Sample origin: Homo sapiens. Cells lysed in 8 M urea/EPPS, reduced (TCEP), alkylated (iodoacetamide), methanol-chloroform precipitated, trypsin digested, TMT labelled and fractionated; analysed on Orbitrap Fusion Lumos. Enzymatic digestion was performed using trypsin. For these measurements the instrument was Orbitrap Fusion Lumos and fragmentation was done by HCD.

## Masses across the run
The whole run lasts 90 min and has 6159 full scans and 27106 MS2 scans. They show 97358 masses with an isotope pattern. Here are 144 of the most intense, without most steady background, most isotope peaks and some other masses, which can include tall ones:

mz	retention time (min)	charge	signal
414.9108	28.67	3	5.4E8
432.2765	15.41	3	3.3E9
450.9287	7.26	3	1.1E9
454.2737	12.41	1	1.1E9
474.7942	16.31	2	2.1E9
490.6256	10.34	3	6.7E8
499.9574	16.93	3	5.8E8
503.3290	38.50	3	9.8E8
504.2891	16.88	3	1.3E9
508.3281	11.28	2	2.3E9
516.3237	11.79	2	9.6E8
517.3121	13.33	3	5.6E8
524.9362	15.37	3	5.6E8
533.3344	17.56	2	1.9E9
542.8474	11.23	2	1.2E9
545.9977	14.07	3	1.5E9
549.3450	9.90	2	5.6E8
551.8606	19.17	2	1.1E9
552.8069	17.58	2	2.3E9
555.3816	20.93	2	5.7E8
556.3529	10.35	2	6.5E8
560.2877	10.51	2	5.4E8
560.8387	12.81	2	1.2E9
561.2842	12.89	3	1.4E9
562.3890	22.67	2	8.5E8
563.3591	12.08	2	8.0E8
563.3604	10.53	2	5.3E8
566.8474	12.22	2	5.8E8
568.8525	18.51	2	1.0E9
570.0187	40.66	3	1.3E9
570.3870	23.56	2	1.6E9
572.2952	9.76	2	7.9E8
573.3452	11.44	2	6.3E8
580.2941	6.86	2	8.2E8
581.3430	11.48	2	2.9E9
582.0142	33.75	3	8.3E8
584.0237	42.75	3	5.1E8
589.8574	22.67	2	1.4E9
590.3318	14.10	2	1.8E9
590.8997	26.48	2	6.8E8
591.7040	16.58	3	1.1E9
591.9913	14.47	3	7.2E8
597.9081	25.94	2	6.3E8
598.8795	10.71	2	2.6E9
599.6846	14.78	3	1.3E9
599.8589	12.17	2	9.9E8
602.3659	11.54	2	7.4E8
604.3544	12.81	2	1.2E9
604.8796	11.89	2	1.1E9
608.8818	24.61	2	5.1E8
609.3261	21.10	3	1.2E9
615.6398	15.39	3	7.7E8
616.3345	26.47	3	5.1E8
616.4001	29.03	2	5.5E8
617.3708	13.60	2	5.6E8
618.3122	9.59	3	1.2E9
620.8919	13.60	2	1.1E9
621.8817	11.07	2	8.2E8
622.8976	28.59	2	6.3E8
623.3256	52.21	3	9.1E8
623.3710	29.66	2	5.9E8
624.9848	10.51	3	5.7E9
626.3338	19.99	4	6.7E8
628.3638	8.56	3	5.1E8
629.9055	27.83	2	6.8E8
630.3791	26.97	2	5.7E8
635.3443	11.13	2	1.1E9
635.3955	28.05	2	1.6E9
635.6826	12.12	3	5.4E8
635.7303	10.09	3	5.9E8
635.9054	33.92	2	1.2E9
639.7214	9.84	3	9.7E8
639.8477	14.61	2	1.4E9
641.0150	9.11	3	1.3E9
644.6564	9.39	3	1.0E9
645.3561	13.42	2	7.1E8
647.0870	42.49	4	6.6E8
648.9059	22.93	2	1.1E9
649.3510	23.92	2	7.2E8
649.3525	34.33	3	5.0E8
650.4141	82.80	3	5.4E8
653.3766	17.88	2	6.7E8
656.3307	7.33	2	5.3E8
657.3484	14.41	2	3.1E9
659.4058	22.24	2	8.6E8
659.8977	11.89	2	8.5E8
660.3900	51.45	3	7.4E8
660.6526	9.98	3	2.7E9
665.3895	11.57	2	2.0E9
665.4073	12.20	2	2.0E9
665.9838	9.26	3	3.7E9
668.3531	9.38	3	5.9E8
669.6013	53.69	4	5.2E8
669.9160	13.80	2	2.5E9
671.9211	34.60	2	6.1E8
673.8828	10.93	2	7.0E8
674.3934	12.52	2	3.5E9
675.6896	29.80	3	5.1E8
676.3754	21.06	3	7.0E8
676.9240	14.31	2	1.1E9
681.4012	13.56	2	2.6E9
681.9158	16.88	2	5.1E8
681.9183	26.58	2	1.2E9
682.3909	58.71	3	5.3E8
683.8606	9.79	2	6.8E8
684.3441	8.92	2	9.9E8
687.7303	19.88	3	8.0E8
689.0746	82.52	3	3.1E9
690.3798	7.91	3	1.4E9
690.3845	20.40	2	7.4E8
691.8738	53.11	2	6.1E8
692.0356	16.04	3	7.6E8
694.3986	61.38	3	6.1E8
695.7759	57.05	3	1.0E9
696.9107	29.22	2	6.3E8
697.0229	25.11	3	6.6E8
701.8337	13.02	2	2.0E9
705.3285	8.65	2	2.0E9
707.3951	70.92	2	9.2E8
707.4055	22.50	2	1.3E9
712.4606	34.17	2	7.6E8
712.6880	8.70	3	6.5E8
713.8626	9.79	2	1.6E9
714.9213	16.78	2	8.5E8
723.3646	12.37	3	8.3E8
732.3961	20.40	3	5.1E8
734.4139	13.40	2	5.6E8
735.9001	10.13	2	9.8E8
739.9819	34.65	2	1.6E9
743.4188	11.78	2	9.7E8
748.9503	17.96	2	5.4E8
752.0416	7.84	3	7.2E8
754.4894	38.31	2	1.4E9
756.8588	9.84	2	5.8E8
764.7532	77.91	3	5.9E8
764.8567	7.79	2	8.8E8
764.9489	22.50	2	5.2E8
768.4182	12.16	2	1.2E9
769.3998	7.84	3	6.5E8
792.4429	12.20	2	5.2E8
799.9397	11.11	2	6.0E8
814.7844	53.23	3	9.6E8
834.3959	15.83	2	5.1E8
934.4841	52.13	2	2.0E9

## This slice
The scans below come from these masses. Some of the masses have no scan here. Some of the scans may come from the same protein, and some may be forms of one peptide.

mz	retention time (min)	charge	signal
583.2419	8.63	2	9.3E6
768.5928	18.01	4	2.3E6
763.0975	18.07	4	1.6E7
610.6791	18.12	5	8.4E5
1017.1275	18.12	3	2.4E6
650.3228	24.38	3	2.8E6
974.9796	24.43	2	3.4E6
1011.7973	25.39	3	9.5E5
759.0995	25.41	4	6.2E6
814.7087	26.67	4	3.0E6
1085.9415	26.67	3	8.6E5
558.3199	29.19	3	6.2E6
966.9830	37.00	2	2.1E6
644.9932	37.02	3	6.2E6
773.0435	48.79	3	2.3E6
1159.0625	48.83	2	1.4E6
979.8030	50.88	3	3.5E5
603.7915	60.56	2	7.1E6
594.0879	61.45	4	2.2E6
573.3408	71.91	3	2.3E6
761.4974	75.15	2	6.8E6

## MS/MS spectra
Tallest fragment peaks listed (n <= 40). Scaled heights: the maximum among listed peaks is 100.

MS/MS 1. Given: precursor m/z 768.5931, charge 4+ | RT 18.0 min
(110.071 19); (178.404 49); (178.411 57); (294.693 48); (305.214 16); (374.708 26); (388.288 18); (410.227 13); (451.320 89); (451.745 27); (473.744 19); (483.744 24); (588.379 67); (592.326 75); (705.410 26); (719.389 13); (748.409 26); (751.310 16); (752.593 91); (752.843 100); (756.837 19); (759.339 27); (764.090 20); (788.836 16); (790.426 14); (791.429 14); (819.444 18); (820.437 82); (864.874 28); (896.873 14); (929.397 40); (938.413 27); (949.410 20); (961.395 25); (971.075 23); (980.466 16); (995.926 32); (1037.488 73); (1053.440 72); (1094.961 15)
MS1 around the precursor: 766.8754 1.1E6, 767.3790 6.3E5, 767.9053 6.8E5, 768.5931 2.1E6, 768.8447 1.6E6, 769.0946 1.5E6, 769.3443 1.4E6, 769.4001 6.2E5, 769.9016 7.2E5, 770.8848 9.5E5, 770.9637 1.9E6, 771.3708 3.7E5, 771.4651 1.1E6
Call: (tmtpro)-GTELDC(cam)GIETDSGVDDDM(ox)AC(cam)HK(tmtpro) plus a sodium ion in place of a proton (+21.982 Da), site not determined
Probability correct: 90%
Ions assigned:
(110.071 19) = imm(H); (178.404 49) = n/a; (178.411 57) = n/a; (294.693 48) = y2++; (305.214 16) = whole tag; (374.708 26) = y3++; (388.288 18) = n/a; (410.227 13) = y4++; (451.320 89) = y1+; (451.745 27) = y5-CH4SO++; (473.744 19) = n/a; (483.744 24) = y5++; (588.379 67) = y2+; (592.326 75) = b3+; (705.410 26) = b4+; (719.389 13) = n/a; (748.409 26) = y3+; (751.310 16) = y17+++; (752.593 91) = precursor-CH4SO++++; (752.843 100) = precursor-CH4SO++++ M+1; (756.837 19) = n/a; (759.339 27) = n/a; (764.090 20) = precursor-H2O++++; (788.836 16) = n/a; (790.426 14) = n/a; (791.429 14) = n/a; (819.444 18) = y4+; (820.437 82) = b5+; (864.874 28) = y13-CH4SO++; (896.873 14) = y13++; (929.397 40) = y14-CH4SO++; (938.413 27) = n/a; (949.410 20) = n/a; (961.395 25) = y14++; (971.075 23) = n/a; (980.466 16) = b6+; (995.926 32) = n/a; (1037.488 73) = b7+; (1053.440 72) = n/a; (1094.961 15) = n/a

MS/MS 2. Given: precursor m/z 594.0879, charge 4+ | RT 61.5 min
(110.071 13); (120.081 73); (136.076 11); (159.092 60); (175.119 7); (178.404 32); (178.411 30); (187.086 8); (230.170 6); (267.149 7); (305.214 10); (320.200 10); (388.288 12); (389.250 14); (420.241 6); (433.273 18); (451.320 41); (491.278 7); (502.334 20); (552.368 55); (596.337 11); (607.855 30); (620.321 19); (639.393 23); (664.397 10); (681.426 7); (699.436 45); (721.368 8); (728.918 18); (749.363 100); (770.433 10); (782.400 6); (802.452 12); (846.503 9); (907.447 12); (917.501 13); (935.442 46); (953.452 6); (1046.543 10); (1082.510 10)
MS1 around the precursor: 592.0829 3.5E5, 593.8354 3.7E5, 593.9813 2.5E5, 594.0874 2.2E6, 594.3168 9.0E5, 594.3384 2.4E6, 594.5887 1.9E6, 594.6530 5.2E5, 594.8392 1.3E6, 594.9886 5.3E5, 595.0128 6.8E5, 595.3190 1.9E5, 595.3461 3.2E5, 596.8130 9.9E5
Call: (tmtpro)-QYADK(tmtpro)LEFMHILTR
Probability correct: 99%
Ions assigned:
(110.071 13) = imm(H); (120.081 73) = imm(F); (136.076 11) = imm(Y); (159.092 60) = n/a; (175.119 7) = y1+; (178.404 32) = n/a; (178.411 30) = n/a; (187.086 8) = n/a; (230.170 6) = n/a; (267.149 7) = n/a; (305.214 10) = whole tag; (320.200 10) = y5++; (388.288 12) = n/a; (389.250 14) = y3+; (420.241 6) = n/a; (433.273 18) = b1+; (451.320 41) = n/a; (491.278 7) = n/a; (502.334 20) = y4+; (552.368 55) = n/a; (596.337 11) = b2+; (607.855 30) = b5++; (620.321 19) = n/a; (639.393 23) = y5+; (664.397 10) = b6++; (681.426 7) = n/a; (699.436 45) = n/a; (721.368 8) = n/a; (728.918 18) = b7++; (749.363 100) = n/a; (770.433 10) = y6+; (782.400 6) = b4+; (802.452 12) = b8++; (846.503 9) = n/a; (907.447 12) = n/a; (917.501 13) = y7+; (935.442 46) = n/a; (953.452 6) = n/a; (1046.543 10) = y8+; (1082.510 10) = n/a
Apparently also in the isolation window: (tmtpro)-DAEEWFFTK(tmtpro)/3 at m/z 594.32, with 451.320 is y1+; 491.278 is b2+; 552.368 is y2+; 620.321 is b3+; 699.436 is y3+; 749.363 is b4+; 846.503 is y4+; 935.442 is b5+; 1082.510 is b6+

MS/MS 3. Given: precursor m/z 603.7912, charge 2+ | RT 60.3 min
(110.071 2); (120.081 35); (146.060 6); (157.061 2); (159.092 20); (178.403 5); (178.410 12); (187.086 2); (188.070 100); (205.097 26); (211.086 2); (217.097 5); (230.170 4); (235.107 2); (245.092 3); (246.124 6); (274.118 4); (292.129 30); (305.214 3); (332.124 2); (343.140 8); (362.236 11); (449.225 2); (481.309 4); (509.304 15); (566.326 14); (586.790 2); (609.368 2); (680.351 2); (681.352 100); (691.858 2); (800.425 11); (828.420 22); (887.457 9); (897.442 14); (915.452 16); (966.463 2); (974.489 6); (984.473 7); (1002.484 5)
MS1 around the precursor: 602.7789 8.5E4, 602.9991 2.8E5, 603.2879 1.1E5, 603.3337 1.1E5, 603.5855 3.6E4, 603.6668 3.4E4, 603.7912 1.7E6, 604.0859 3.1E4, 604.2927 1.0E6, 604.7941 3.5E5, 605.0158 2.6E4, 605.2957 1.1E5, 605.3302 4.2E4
Call: (tmtpro)-GFGDFSSW
Probability correct: 99%
Ions assigned:
(110.071 2) = n/a; (120.081 35) = imm(F); (146.060 6) = n/a; (157.061 2) = n/a; (159.092 20) = imm(W); (178.403 5) = n/a; (178.410 12) = n/a; (187.086 2) = y1-H2O+; (188.070 100) = n/a; (205.097 26) = y1+; (211.086 2) = n/a; (217.097 5) = internal FS-H2O; (230.170 4) = n/a; (235.107 2) = internal FS; (245.092 3) = n/a; (246.124 6) = n/a; (274.118 4) = y2-H2O+; (292.129 30) = y2+; (305.214 3) = whole tag; (332.124 2) = n/a; (343.140 8) = n/a; (362.236 11) = b1+; (449.225 2) = n/a; (481.309 4) = a2+; (509.304 15) = b2+; (566.326 14) = b3+; (586.790 2) = n/a; (609.368 2) = n/a; (680.351 2) = n/a; (681.352 100) = b4+; (691.858 2) = n/a; (800.425 11) = a5+; (828.420 22) = b5+; (887.457 9) = a6+; (897.442 14) = b6-H2O+; (915.452 16) = b6+; (966.463 2) = n/a; (974.489 6) = a7+; (984.473 7) = b7-H2O+; (1002.484 5) = b7+

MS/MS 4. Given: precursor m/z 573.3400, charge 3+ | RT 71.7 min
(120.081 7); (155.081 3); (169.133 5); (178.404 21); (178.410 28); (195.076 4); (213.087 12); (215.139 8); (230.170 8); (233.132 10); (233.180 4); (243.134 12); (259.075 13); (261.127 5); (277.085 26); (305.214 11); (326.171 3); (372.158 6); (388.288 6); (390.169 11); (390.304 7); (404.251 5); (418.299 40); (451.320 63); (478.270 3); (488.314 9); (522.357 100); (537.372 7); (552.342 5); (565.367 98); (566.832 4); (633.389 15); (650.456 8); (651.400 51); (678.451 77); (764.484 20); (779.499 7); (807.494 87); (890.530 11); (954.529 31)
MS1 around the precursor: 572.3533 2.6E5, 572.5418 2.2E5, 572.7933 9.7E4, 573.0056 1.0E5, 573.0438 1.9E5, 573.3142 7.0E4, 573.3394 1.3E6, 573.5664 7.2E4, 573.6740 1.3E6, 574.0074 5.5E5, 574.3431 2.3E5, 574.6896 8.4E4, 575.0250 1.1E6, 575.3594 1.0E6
Call: (tmtpro)-LFLEM(ox)LEAK(tmtpro)
Probability correct: 99%
Ions assigned:
(120.081 7) = imm(F); (155.081 3) = n/a; (169.133 5) = n/a; (178.404 21) = n/a; (178.410 28) = n/a; (195.076 4) = n/a; (213.087 12) = n/a; (215.139 8) = internal LE-CO; (230.170 8) = n/a; (233.132 10) = internal M(ox)L-CO; (233.180 4) = n/a; (243.134 12) = internal LE; (259.075 13) = internal EM(ox)-H2O; (261.127 5) = internal M(ox)L; (277.085 26) = internal EM(ox); (305.214 11) = whole tag; (326.171 3) = n/a; (372.158 6) = internal LEM(ox)-H2O; (388.288 6) = n/a; (390.169 11) = internal LEM(ox); (390.304 7) = a1+; (404.251 5) = n/a; (418.299 40) = b1+; (451.320 63) = y1+; (478.270 3) = n/a; (488.314 9) = n/a; (522.357 100) = y2+; (537.372 7) = a2+; (552.342 5) = n/a; (565.367 98) = b2+; (566.832 4) = n/a; (633.389 15) = y3-H2O+; (650.456 8) = a3+; (651.400 51) = y3+; (678.451 77) = b3+; (764.484 20) = y4+; (779.499 7) = a4+; (807.494 87) = b4+; (890.530 11) = b5-CH4SO+; (954.529 31) = b5+

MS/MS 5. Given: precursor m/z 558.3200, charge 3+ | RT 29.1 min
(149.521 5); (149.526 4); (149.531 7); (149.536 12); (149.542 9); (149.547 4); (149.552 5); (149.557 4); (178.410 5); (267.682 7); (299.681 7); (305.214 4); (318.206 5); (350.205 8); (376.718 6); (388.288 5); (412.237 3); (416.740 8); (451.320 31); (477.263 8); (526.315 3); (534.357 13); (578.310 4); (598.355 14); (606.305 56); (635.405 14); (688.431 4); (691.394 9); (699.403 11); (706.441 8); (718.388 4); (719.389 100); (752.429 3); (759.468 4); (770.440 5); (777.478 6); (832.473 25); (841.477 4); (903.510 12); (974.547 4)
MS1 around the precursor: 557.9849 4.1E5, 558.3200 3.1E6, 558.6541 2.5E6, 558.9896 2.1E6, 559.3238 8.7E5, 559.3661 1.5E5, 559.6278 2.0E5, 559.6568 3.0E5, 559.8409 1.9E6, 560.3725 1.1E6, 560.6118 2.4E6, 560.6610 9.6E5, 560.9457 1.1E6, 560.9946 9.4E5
Call: (tmtpro)-GDEILAATM(ox)K(tmtpro)
Probability correct: 99%
Ions assigned:
(149.521 5) = n/a; (149.526 4) = n/a; (149.531 7) = n/a; (149.536 12) = n/a; (149.542 9) = n/a; (149.547 4) = n/a; (149.552 5) = n/a; (149.557 4) = n/a; (178.410 5) = n/a; (267.682 7) = y2-CH4SO++; (299.681 7) = y2++; (305.214 4) = whole tag; (318.206 5) = y3-CH4SO++; (350.205 8) = y3++; (376.718 6) = y4-H2O++; (388.288 5) = n/a; (412.237 3) = y5-H2O++; (416.740 8) = n/a; (451.320 31) = y1+; (477.263 8) = b2+; (526.315 3) = n/a; (534.357 13) = y2-CH4SO+; (578.310 4) = a3+; (598.355 14) = y2+; (606.305 56) = b3+; (635.405 14) = y3-CH4SO+; (688.431 4) = n/a; (691.394 9) = a4+; (699.403 11) = y3+; (706.441 8) = y4-CH4SO+; (718.388 4) = n/a; (719.389 100) = b4+; (752.429 3) = y4-H2O+; (759.468 4) = n/a; (770.440 5) = y4+; (777.478 6) = y5-CH4SO+; (832.473 25) = b5+; (841.477 4) = y5+; (903.510 12) = b6+; (974.547 4) = b7+

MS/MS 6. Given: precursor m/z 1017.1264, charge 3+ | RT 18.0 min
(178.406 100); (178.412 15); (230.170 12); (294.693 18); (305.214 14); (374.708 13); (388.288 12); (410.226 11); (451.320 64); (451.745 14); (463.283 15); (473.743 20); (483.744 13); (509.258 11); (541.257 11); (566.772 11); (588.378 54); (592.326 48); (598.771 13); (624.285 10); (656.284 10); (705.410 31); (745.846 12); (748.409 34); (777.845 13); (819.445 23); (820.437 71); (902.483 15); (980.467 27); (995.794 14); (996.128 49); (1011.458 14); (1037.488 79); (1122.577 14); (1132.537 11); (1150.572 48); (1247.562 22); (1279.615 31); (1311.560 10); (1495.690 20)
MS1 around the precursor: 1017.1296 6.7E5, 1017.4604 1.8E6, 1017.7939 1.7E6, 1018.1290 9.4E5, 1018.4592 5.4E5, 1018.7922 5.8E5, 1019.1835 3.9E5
Against scan 1, the neutral mass is about 21.99 Da lighter. Recurring here: that scan's y1+, y2+, y2++, y3+, y3++, y4+, y4++ and y5++.
Call: (tmtpro)-GTELDC(cam)GIETDSGVDDDM(ox)AC(cam)HK(tmtpro)
Probability correct: 99%
Ions assigned:
(178.406 100) = n/a; (178.412 15) = n/a; (230.170 12) = n/a; (294.693 18) = y2++; (305.214 14) = whole tag; (374.708 13) = y3++; (388.288 12) = n/a; (410.226 11) = y4++; (451.320 64) = y1+; (451.745 14) = y5-CH4SO++; (463.283 15) = b2+; (473.743 20) = n/a; (483.744 13) = y5++; (509.258 11) = y6-CH4SO++; (541.257 11) = y6++; (566.772 11) = y7-CH4SO++; (588.378 54) = y2+; (592.326 48) = b3+; (598.771 13) = y7++; (624.285 10) = y8-CH4SO++; (656.284 10) = y8++; (705.410 31) = b4+; (745.846 12) = y11-CH4SO++; (748.409 34) = y3+; (777.845 13) = y11++; (819.445 23) = y4+; (820.437 71) = b5+; (902.483 15) = y5-CH4SO+; (980.467 27) = b6+; (995.794 14) = precursor-CH4SO+++; (996.128 49) = precursor-CH4SO+++ M+1; (1011.458 14) = precursor-NH3+++; (1037.488 79) = b7+; (1122.577 14) = a8+; (1132.537 11) = y7-CH4SO+; (1150.572 48) = b8+; (1247.562 22) = y8-CH4SO+; (1279.615 31) = b9+; (1311.560 10) = y8+; (1495.690 20) = b11+

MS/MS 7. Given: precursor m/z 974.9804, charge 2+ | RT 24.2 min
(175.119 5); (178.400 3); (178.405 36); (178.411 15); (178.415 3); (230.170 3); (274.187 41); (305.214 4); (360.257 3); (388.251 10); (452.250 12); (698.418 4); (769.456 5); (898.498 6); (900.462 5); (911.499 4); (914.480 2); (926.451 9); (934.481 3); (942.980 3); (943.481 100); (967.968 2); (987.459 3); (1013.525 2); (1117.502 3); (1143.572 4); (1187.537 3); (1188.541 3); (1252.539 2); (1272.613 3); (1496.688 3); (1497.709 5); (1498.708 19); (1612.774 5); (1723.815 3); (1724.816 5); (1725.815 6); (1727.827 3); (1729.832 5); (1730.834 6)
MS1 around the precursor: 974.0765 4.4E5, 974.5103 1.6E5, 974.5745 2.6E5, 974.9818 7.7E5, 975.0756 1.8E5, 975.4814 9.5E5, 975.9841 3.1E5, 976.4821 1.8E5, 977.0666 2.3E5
Call: (tmtpro)-M(ox)PEEEDEAPVLDVR
Probability correct: 99%
Ions assigned:
(175.119 5) = y1+; (178.400 3) = n/a; (178.405 36) = n/a; (178.411 15) = n/a; (178.415 3) = n/a; (230.170 3) = n/a; (274.187 41) = y2+; (305.214 4) = whole tag; (360.257 3) = n/a; (388.251 10) = n/a; (452.250 12) = b1+; (698.418 4) = y6+; (769.456 5) = y7+; (898.498 6) = y8+; (900.462 5) = n/a; (911.499 4) = n/a; (914.480 2) = n/a; (926.451 9) = n/a; (934.481 3) = n/a; (942.980 3) = precursor-CH4SO++; (943.481 100) = n/a; (967.968 2) = n/a; (987.459 3) = b6-CH4SO+; (1013.525 2) = y9+; (1117.502 3) = n/a; (1143.572 4) = n/a; (1187.537 3) = b8-CH4SO+; (1188.541 3) = b8-CH4SO+ M+1; (1252.539 2) = n/a; (1272.613 3) = n/a; (1496.688 3) = n/a; (1497.709 5) = y13+; (1498.708 19) = n/a; (1612.774 5) = n/a; (1723.815 3) = n/a; (1724.816 5) = n/a; (1725.815 6) = n/a; (1727.827 3) = n/a; (1729.832 5) = n/a; (1730.834 6) = n/a

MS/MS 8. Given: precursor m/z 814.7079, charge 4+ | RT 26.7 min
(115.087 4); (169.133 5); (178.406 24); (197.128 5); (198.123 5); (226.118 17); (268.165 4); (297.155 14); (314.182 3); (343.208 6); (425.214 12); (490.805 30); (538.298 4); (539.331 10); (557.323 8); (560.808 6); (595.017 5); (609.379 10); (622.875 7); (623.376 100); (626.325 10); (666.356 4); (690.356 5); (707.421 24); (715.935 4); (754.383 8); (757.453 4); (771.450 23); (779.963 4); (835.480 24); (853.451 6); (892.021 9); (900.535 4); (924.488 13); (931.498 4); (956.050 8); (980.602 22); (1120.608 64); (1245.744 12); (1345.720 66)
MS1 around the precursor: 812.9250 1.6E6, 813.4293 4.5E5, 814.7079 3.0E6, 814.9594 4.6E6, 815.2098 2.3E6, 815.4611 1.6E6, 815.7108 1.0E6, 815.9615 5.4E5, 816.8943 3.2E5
Call: (tmtpro)-NK(tmtpro)EPPAPAQQLQPQPVAVQGPEPAR
Probability correct: 99%
Ions assigned:
(115.087 4) = n/a; (169.133 5) = internal PV-CO; (178.406 24) = n/a; (197.128 5) = internal PV; (198.123 5) = internal QP-CO; (226.118 17) = internal QP; (268.165 4) = internal PVA; (297.155 14) = internal PAQ; (314.182 3) = n/a; (343.208 6) = y3+; (425.214 12) = internal PAQQ; (490.805 30) = b3++; (538.298 4) = internal PAQQL; (539.331 10) = b4++; (557.323 8) = n/a; (560.808 6) = y11++; (595.017 5) = n/a; (609.379 10) = n/a; (622.875 7) = n/a; (623.376 100) = b6++; (626.325 10) = y6+; (666.356 4) = internal PAQQLQ; (690.356 5) = n/a; (707.421 24) = b8++; (715.935 4) = n/a; (754.383 8) = y7+; (757.453 4) = n/a; (771.450 23) = b9++; (779.963 4) = n/a; (835.480 24) = b10++; (853.451 6) = y8+; (892.021 9) = b11++; (900.535 4) = n/a; (924.488 13) = y9+; (931.498 4) = n/a; (956.050 8) = b12++; (980.602 22) = b3+; (1120.608 64) = y11+; (1245.744 12) = b6+; (1345.720 66) = y13+

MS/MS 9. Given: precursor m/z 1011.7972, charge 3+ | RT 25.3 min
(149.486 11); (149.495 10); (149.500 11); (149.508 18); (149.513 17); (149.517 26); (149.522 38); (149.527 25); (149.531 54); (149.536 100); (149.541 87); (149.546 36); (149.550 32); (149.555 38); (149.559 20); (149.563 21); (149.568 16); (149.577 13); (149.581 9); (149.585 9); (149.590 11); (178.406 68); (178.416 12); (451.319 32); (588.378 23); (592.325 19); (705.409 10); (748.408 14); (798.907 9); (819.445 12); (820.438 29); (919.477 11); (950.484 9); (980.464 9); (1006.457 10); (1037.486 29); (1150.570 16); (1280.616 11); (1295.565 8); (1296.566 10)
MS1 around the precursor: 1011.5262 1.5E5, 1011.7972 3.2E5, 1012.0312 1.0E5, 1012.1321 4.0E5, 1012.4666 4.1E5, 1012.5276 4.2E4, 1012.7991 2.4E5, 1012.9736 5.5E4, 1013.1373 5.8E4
Compared with scan 6, this peptide measures about 15.99 Da lighter. The peaks in common include scan 6's b5+, b6+, b7+, b8+, y1+, y2+, y3+ and y4+. Moved by the same mass: scan 6's y8+ to 1295.565.
Call: (tmtpro)-GTELDC(cam)GIETDSGVDDDMAC(cam)HK(tmtpro)
Probability correct: 99%
Ions assigned:
(149.486 11) = n/a; (149.495 10) = n/a; (149.500 11) = n/a; (149.508 18) = n/a; (149.513 17) = n/a; (149.517 26) = n/a; (149.522 38) = n/a; (149.527 25) = n/a; (149.531 54) = n/a; (149.536 100) = n/a; (149.541 87) = n/a; (149.546 36) = n/a; (149.550 32) = n/a; (149.555 38) = n/a; (149.559 20) = n/a; (149.563 21) = n/a; (149.568 16) = n/a; (149.577 13) = n/a; (149.581 9) = n/a; (149.585 9) = n/a; (149.590 11) = n/a; (178.406 68) = n/a; (178.416 12) = n/a; (451.319 32) = y1+; (588.378 23) = y2+; (592.325 19) = b3+; (705.409 10) = b4+; (748.408 14) = y3+; (798.907 9) = n/a; (819.445 12) = y4+; (820.438 29) = b5+; (919.477 11) = n/a; (950.484 9) = y5+; (980.464 9) = b6+; (1006.457 10) = n/a; (1037.486 29) = b7+; (1150.570 16) = b8+; (1280.616 11) = n/a; (1295.565 8) = y8+; (1296.566 10) = y8+ M+1

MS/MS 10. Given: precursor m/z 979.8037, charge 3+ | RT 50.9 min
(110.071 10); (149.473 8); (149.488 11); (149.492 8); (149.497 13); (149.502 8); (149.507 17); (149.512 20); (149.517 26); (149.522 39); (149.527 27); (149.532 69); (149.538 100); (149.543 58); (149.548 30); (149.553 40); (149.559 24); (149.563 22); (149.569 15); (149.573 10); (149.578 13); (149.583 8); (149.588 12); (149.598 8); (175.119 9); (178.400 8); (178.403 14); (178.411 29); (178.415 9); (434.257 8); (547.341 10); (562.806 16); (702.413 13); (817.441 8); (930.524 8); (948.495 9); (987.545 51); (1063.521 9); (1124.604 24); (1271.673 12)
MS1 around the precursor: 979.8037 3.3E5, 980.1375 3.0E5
Call: (tmtpro)-ELTNGEDTEDEEFHGLDEATLLR
Probability correct: 99%
Ions assigned:
(110.071 10) = imm(H); (149.473 8) = n/a; (149.488 11) = n/a; (149.492 8) = n/a; (149.497 13) = n/a; (149.502 8) = n/a; (149.507 17) = n/a; (149.512 20) = n/a; (149.517 26) = n/a; (149.522 39) = n/a; (149.527 27) = n/a; (149.532 69) = n/a; (149.538 100) = n/a; (149.543 58) = n/a; (149.548 30) = n/a; (149.553 40) = n/a; (149.559 24) = n/a; (149.563 22) = n/a; (149.569 15) = n/a; (149.573 10) = n/a; (149.578 13) = n/a; (149.583 8) = n/a; (149.588 12) = n/a; (149.598 8) = n/a; (175.119 9) = y1+; (178.400 8) = n/a; (178.403 14) = n/a; (178.411 29) = n/a; (178.415 9) = n/a; (434.257 8) = b1+; (547.341 10) = b2+; (562.806 16) = y10++; (702.413 13) = y6+; (817.441 8) = y7+; (930.524 8) = y8+; (948.495 9) = b6+; (987.545 51) = y9+; (1063.521 9) = b7+; (1124.604 24) = y10+; (1271.673 12) = y11+

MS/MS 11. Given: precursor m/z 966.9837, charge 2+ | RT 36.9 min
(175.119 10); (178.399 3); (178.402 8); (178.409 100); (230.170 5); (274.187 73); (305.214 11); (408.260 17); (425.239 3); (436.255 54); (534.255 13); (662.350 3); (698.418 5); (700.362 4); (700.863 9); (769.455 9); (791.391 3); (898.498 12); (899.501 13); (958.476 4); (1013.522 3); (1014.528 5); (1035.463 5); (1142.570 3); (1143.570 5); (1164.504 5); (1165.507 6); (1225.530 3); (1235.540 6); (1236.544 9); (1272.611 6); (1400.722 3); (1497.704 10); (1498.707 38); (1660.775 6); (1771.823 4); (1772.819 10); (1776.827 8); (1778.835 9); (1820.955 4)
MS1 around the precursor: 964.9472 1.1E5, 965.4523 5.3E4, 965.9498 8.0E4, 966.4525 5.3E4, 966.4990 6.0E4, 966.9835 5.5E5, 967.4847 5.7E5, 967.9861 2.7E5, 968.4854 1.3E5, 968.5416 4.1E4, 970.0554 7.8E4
Against scan 7, this peptide measures about 15.99 Da lighter. Shared peaks include that scan's y1+, y2+, y6+, y7+, y8+, y9+ and y13+. Moved by the same mass: scan 7's b1+ to 436.255.
Call: (tmtpro)-MPEEEDEAPVLDVR
Probability correct: 99%
Ions assigned:
(175.119 10) = y1+; (178.399 3) = n/a; (178.402 8) = n/a; (178.409 100) = n/a; (230.170 5) = n/a; (274.187 73) = y2+; (305.214 11) = whole tag; (408.260 17) = a1+; (425.239 3) = internal PVLD; (436.255 54) = b1+; (534.255 13) = n/a; (662.350 3) = b3+; (698.418 5) = y6+; (700.362 4) = n/a; (700.863 9) = n/a; (769.455 9) = y7+; (791.391 3) = b4+; (898.498 12) = y8+; (899.501 13) = y8+ M+1; (958.476 4) = n/a; (1013.522 3) = y9+; (1014.528 5) = n/a; (1035.463 5) = b6+; (1142.570 3) = y10+; (1143.570 5) = n/a; (1164.504 5) = b7+; (1165.507 6) = b7+ M+1; (1225.530 3) = n/a; (1235.540 6) = b8+; (1236.544 9) = n/a; (1272.611 6) = n/a; (1400.722 3) = n/a; (1497.704 10) = y13+; (1498.707 38) = n/a; (1660.775 6) = n/a; (1771.823 4) = n/a; (1772.819 10) = n/a; (1776.827 8) = n/a; (1778.835 9) = n/a; (1820.955 4) = n/a

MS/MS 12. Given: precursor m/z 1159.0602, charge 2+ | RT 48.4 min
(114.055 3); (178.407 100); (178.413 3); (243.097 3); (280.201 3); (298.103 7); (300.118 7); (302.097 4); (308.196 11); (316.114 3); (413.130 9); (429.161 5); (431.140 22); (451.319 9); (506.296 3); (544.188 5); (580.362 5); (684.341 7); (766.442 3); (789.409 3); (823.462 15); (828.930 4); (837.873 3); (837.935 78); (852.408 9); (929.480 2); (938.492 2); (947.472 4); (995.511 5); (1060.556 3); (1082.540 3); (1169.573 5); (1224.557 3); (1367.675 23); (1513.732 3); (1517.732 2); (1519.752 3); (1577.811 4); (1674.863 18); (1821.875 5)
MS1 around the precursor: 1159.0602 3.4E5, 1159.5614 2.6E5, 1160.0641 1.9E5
Call: (ac)-AEGEDVPPLPTSSGDGWEK(tmtpro)
Probability correct: 99%
Ions assigned:
(114.055 3) = b1+; (178.407 100) = n/a; (178.413 3) = n/a; (243.097 3) = b2+; (280.201 3) = n/a; (298.103 7) = internal EGE-H2O; (300.118 7) = b3+; (302.097 4) = internal GED; (308.196 11) = internal PPL; (316.114 3) = internal EGE; (413.130 9) = n/a; (429.161 5) = b4+; (431.140 22) = internal EGED; (451.319 9) = y1+; (506.296 3) = internal PPLPT; (544.188 5) = b5+; (580.362 5) = y2+; (684.341 7) = y10++; (766.442 3) = y3+; (789.409 3) = y12++; (823.462 15) = y4+; (828.930 4) = y13-H2O++; (837.873 3) = n/a; (837.935 78) = y13++; (852.408 9) = n/a; (929.480 2) = n/a; (938.492 2) = y5+; (947.472 4) = n/a; (995.511 5) = y6+; (1060.556 3) = n/a; (1082.540 3) = y7+; (1169.573 5) = y8+; (1224.557 3) = n/a; (1367.675 23) = y10+; (1513.732 3) = n/a; (1517.732 2) = n/a; (1519.752 3) = n/a; (1577.811 4) = y12+; (1674.863 18) = y13+; (1821.875 5) = n/a

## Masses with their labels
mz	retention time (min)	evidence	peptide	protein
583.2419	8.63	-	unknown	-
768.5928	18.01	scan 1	(tmtpro)-GTELDC(cam)GIETDSGVDDDM(ox)AC(cam)HK(tmtpro), carrying a sodium ion in place of a proton (+21.982 Da) at an undetermined site	CASP3
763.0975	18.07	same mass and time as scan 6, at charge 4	(tmtpro)-GTELDC(cam)GIETDSGVDDDM(ox)AC(cam)HK(tmtpro)	CASP3
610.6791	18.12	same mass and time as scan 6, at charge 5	(tmtpro)-GTELDC(cam)GIETDSGVDDDM(ox)AC(cam)HK(tmtpro)	CASP3
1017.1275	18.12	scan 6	(tmtpro)-GTELDC(cam)GIETDSGVDDDM(ox)AC(cam)HK(tmtpro)	CASP3
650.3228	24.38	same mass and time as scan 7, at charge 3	(tmtpro)-M(ox)PEEEDEAPVLDVR	RCOR1
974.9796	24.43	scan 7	(tmtpro)-M(ox)PEEEDEAPVLDVR	RCOR1
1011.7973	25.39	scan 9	(tmtpro)-GTELDC(cam)GIETDSGVDDDMAC(cam)HK(tmtpro)	CASP3
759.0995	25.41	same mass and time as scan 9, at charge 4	(tmtpro)-GTELDC(cam)GIETDSGVDDDMAC(cam)HK(tmtpro)	CASP3
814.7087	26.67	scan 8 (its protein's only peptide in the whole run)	(tmtpro)-NK(tmtpro)EPPAPAQQLQPQPVAVQGPEPAR	TMEM165 (rests on one peptide)
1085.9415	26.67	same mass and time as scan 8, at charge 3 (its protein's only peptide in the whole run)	(tmtpro)-NK(tmtpro)EPPAPAQQLQPQPVAVQGPEPAR	TMEM165 (rests on one peptide)
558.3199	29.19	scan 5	(tmtpro)-GDEILAATM(ox)K(tmtpro)	PPIL2
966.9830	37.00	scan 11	(tmtpro)-MPEEEDEAPVLDVR	RCOR1
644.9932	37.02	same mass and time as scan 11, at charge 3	(tmtpro)-MPEEEDEAPVLDVR	RCOR1
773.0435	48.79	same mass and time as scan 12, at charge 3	(ac)-AEGEDVPPLPTSSGDGWEK(tmtpro)	TBC1D23
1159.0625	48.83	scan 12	(ac)-AEGEDVPPLPTSSGDGWEK(tmtpro)	TBC1D23
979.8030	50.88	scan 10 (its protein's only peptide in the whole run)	(tmtpro)-ELTNGEDTEDEEFHGLDEATLLR	VPS25 (rests on one peptide)
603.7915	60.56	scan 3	(tmtpro)-GFGDFSSW	PPIL2
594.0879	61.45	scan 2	(tmtpro)-QYADK(tmtpro)LEFMHILTR	CASP3
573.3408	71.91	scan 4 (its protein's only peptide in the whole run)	(tmtpro)-LFLEM(ox)LEAK(tmtpro)	ESRRB (or a close relative) (rests on one peptide)
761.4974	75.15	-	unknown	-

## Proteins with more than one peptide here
- Scans 1, 2, 6 and 9: 2 peptides of Caspase-3 (CASP3, P42574). These scans cover residues 165-186 and 225-238 of its 277 residues.
- Scans 3 and 5: 2 peptides of RING-type E3 ubiquitin-protein ligase PPIL2 (PPIL2, Q13356). These scans cover residues 217-226 and 513-520 of its 520 residues.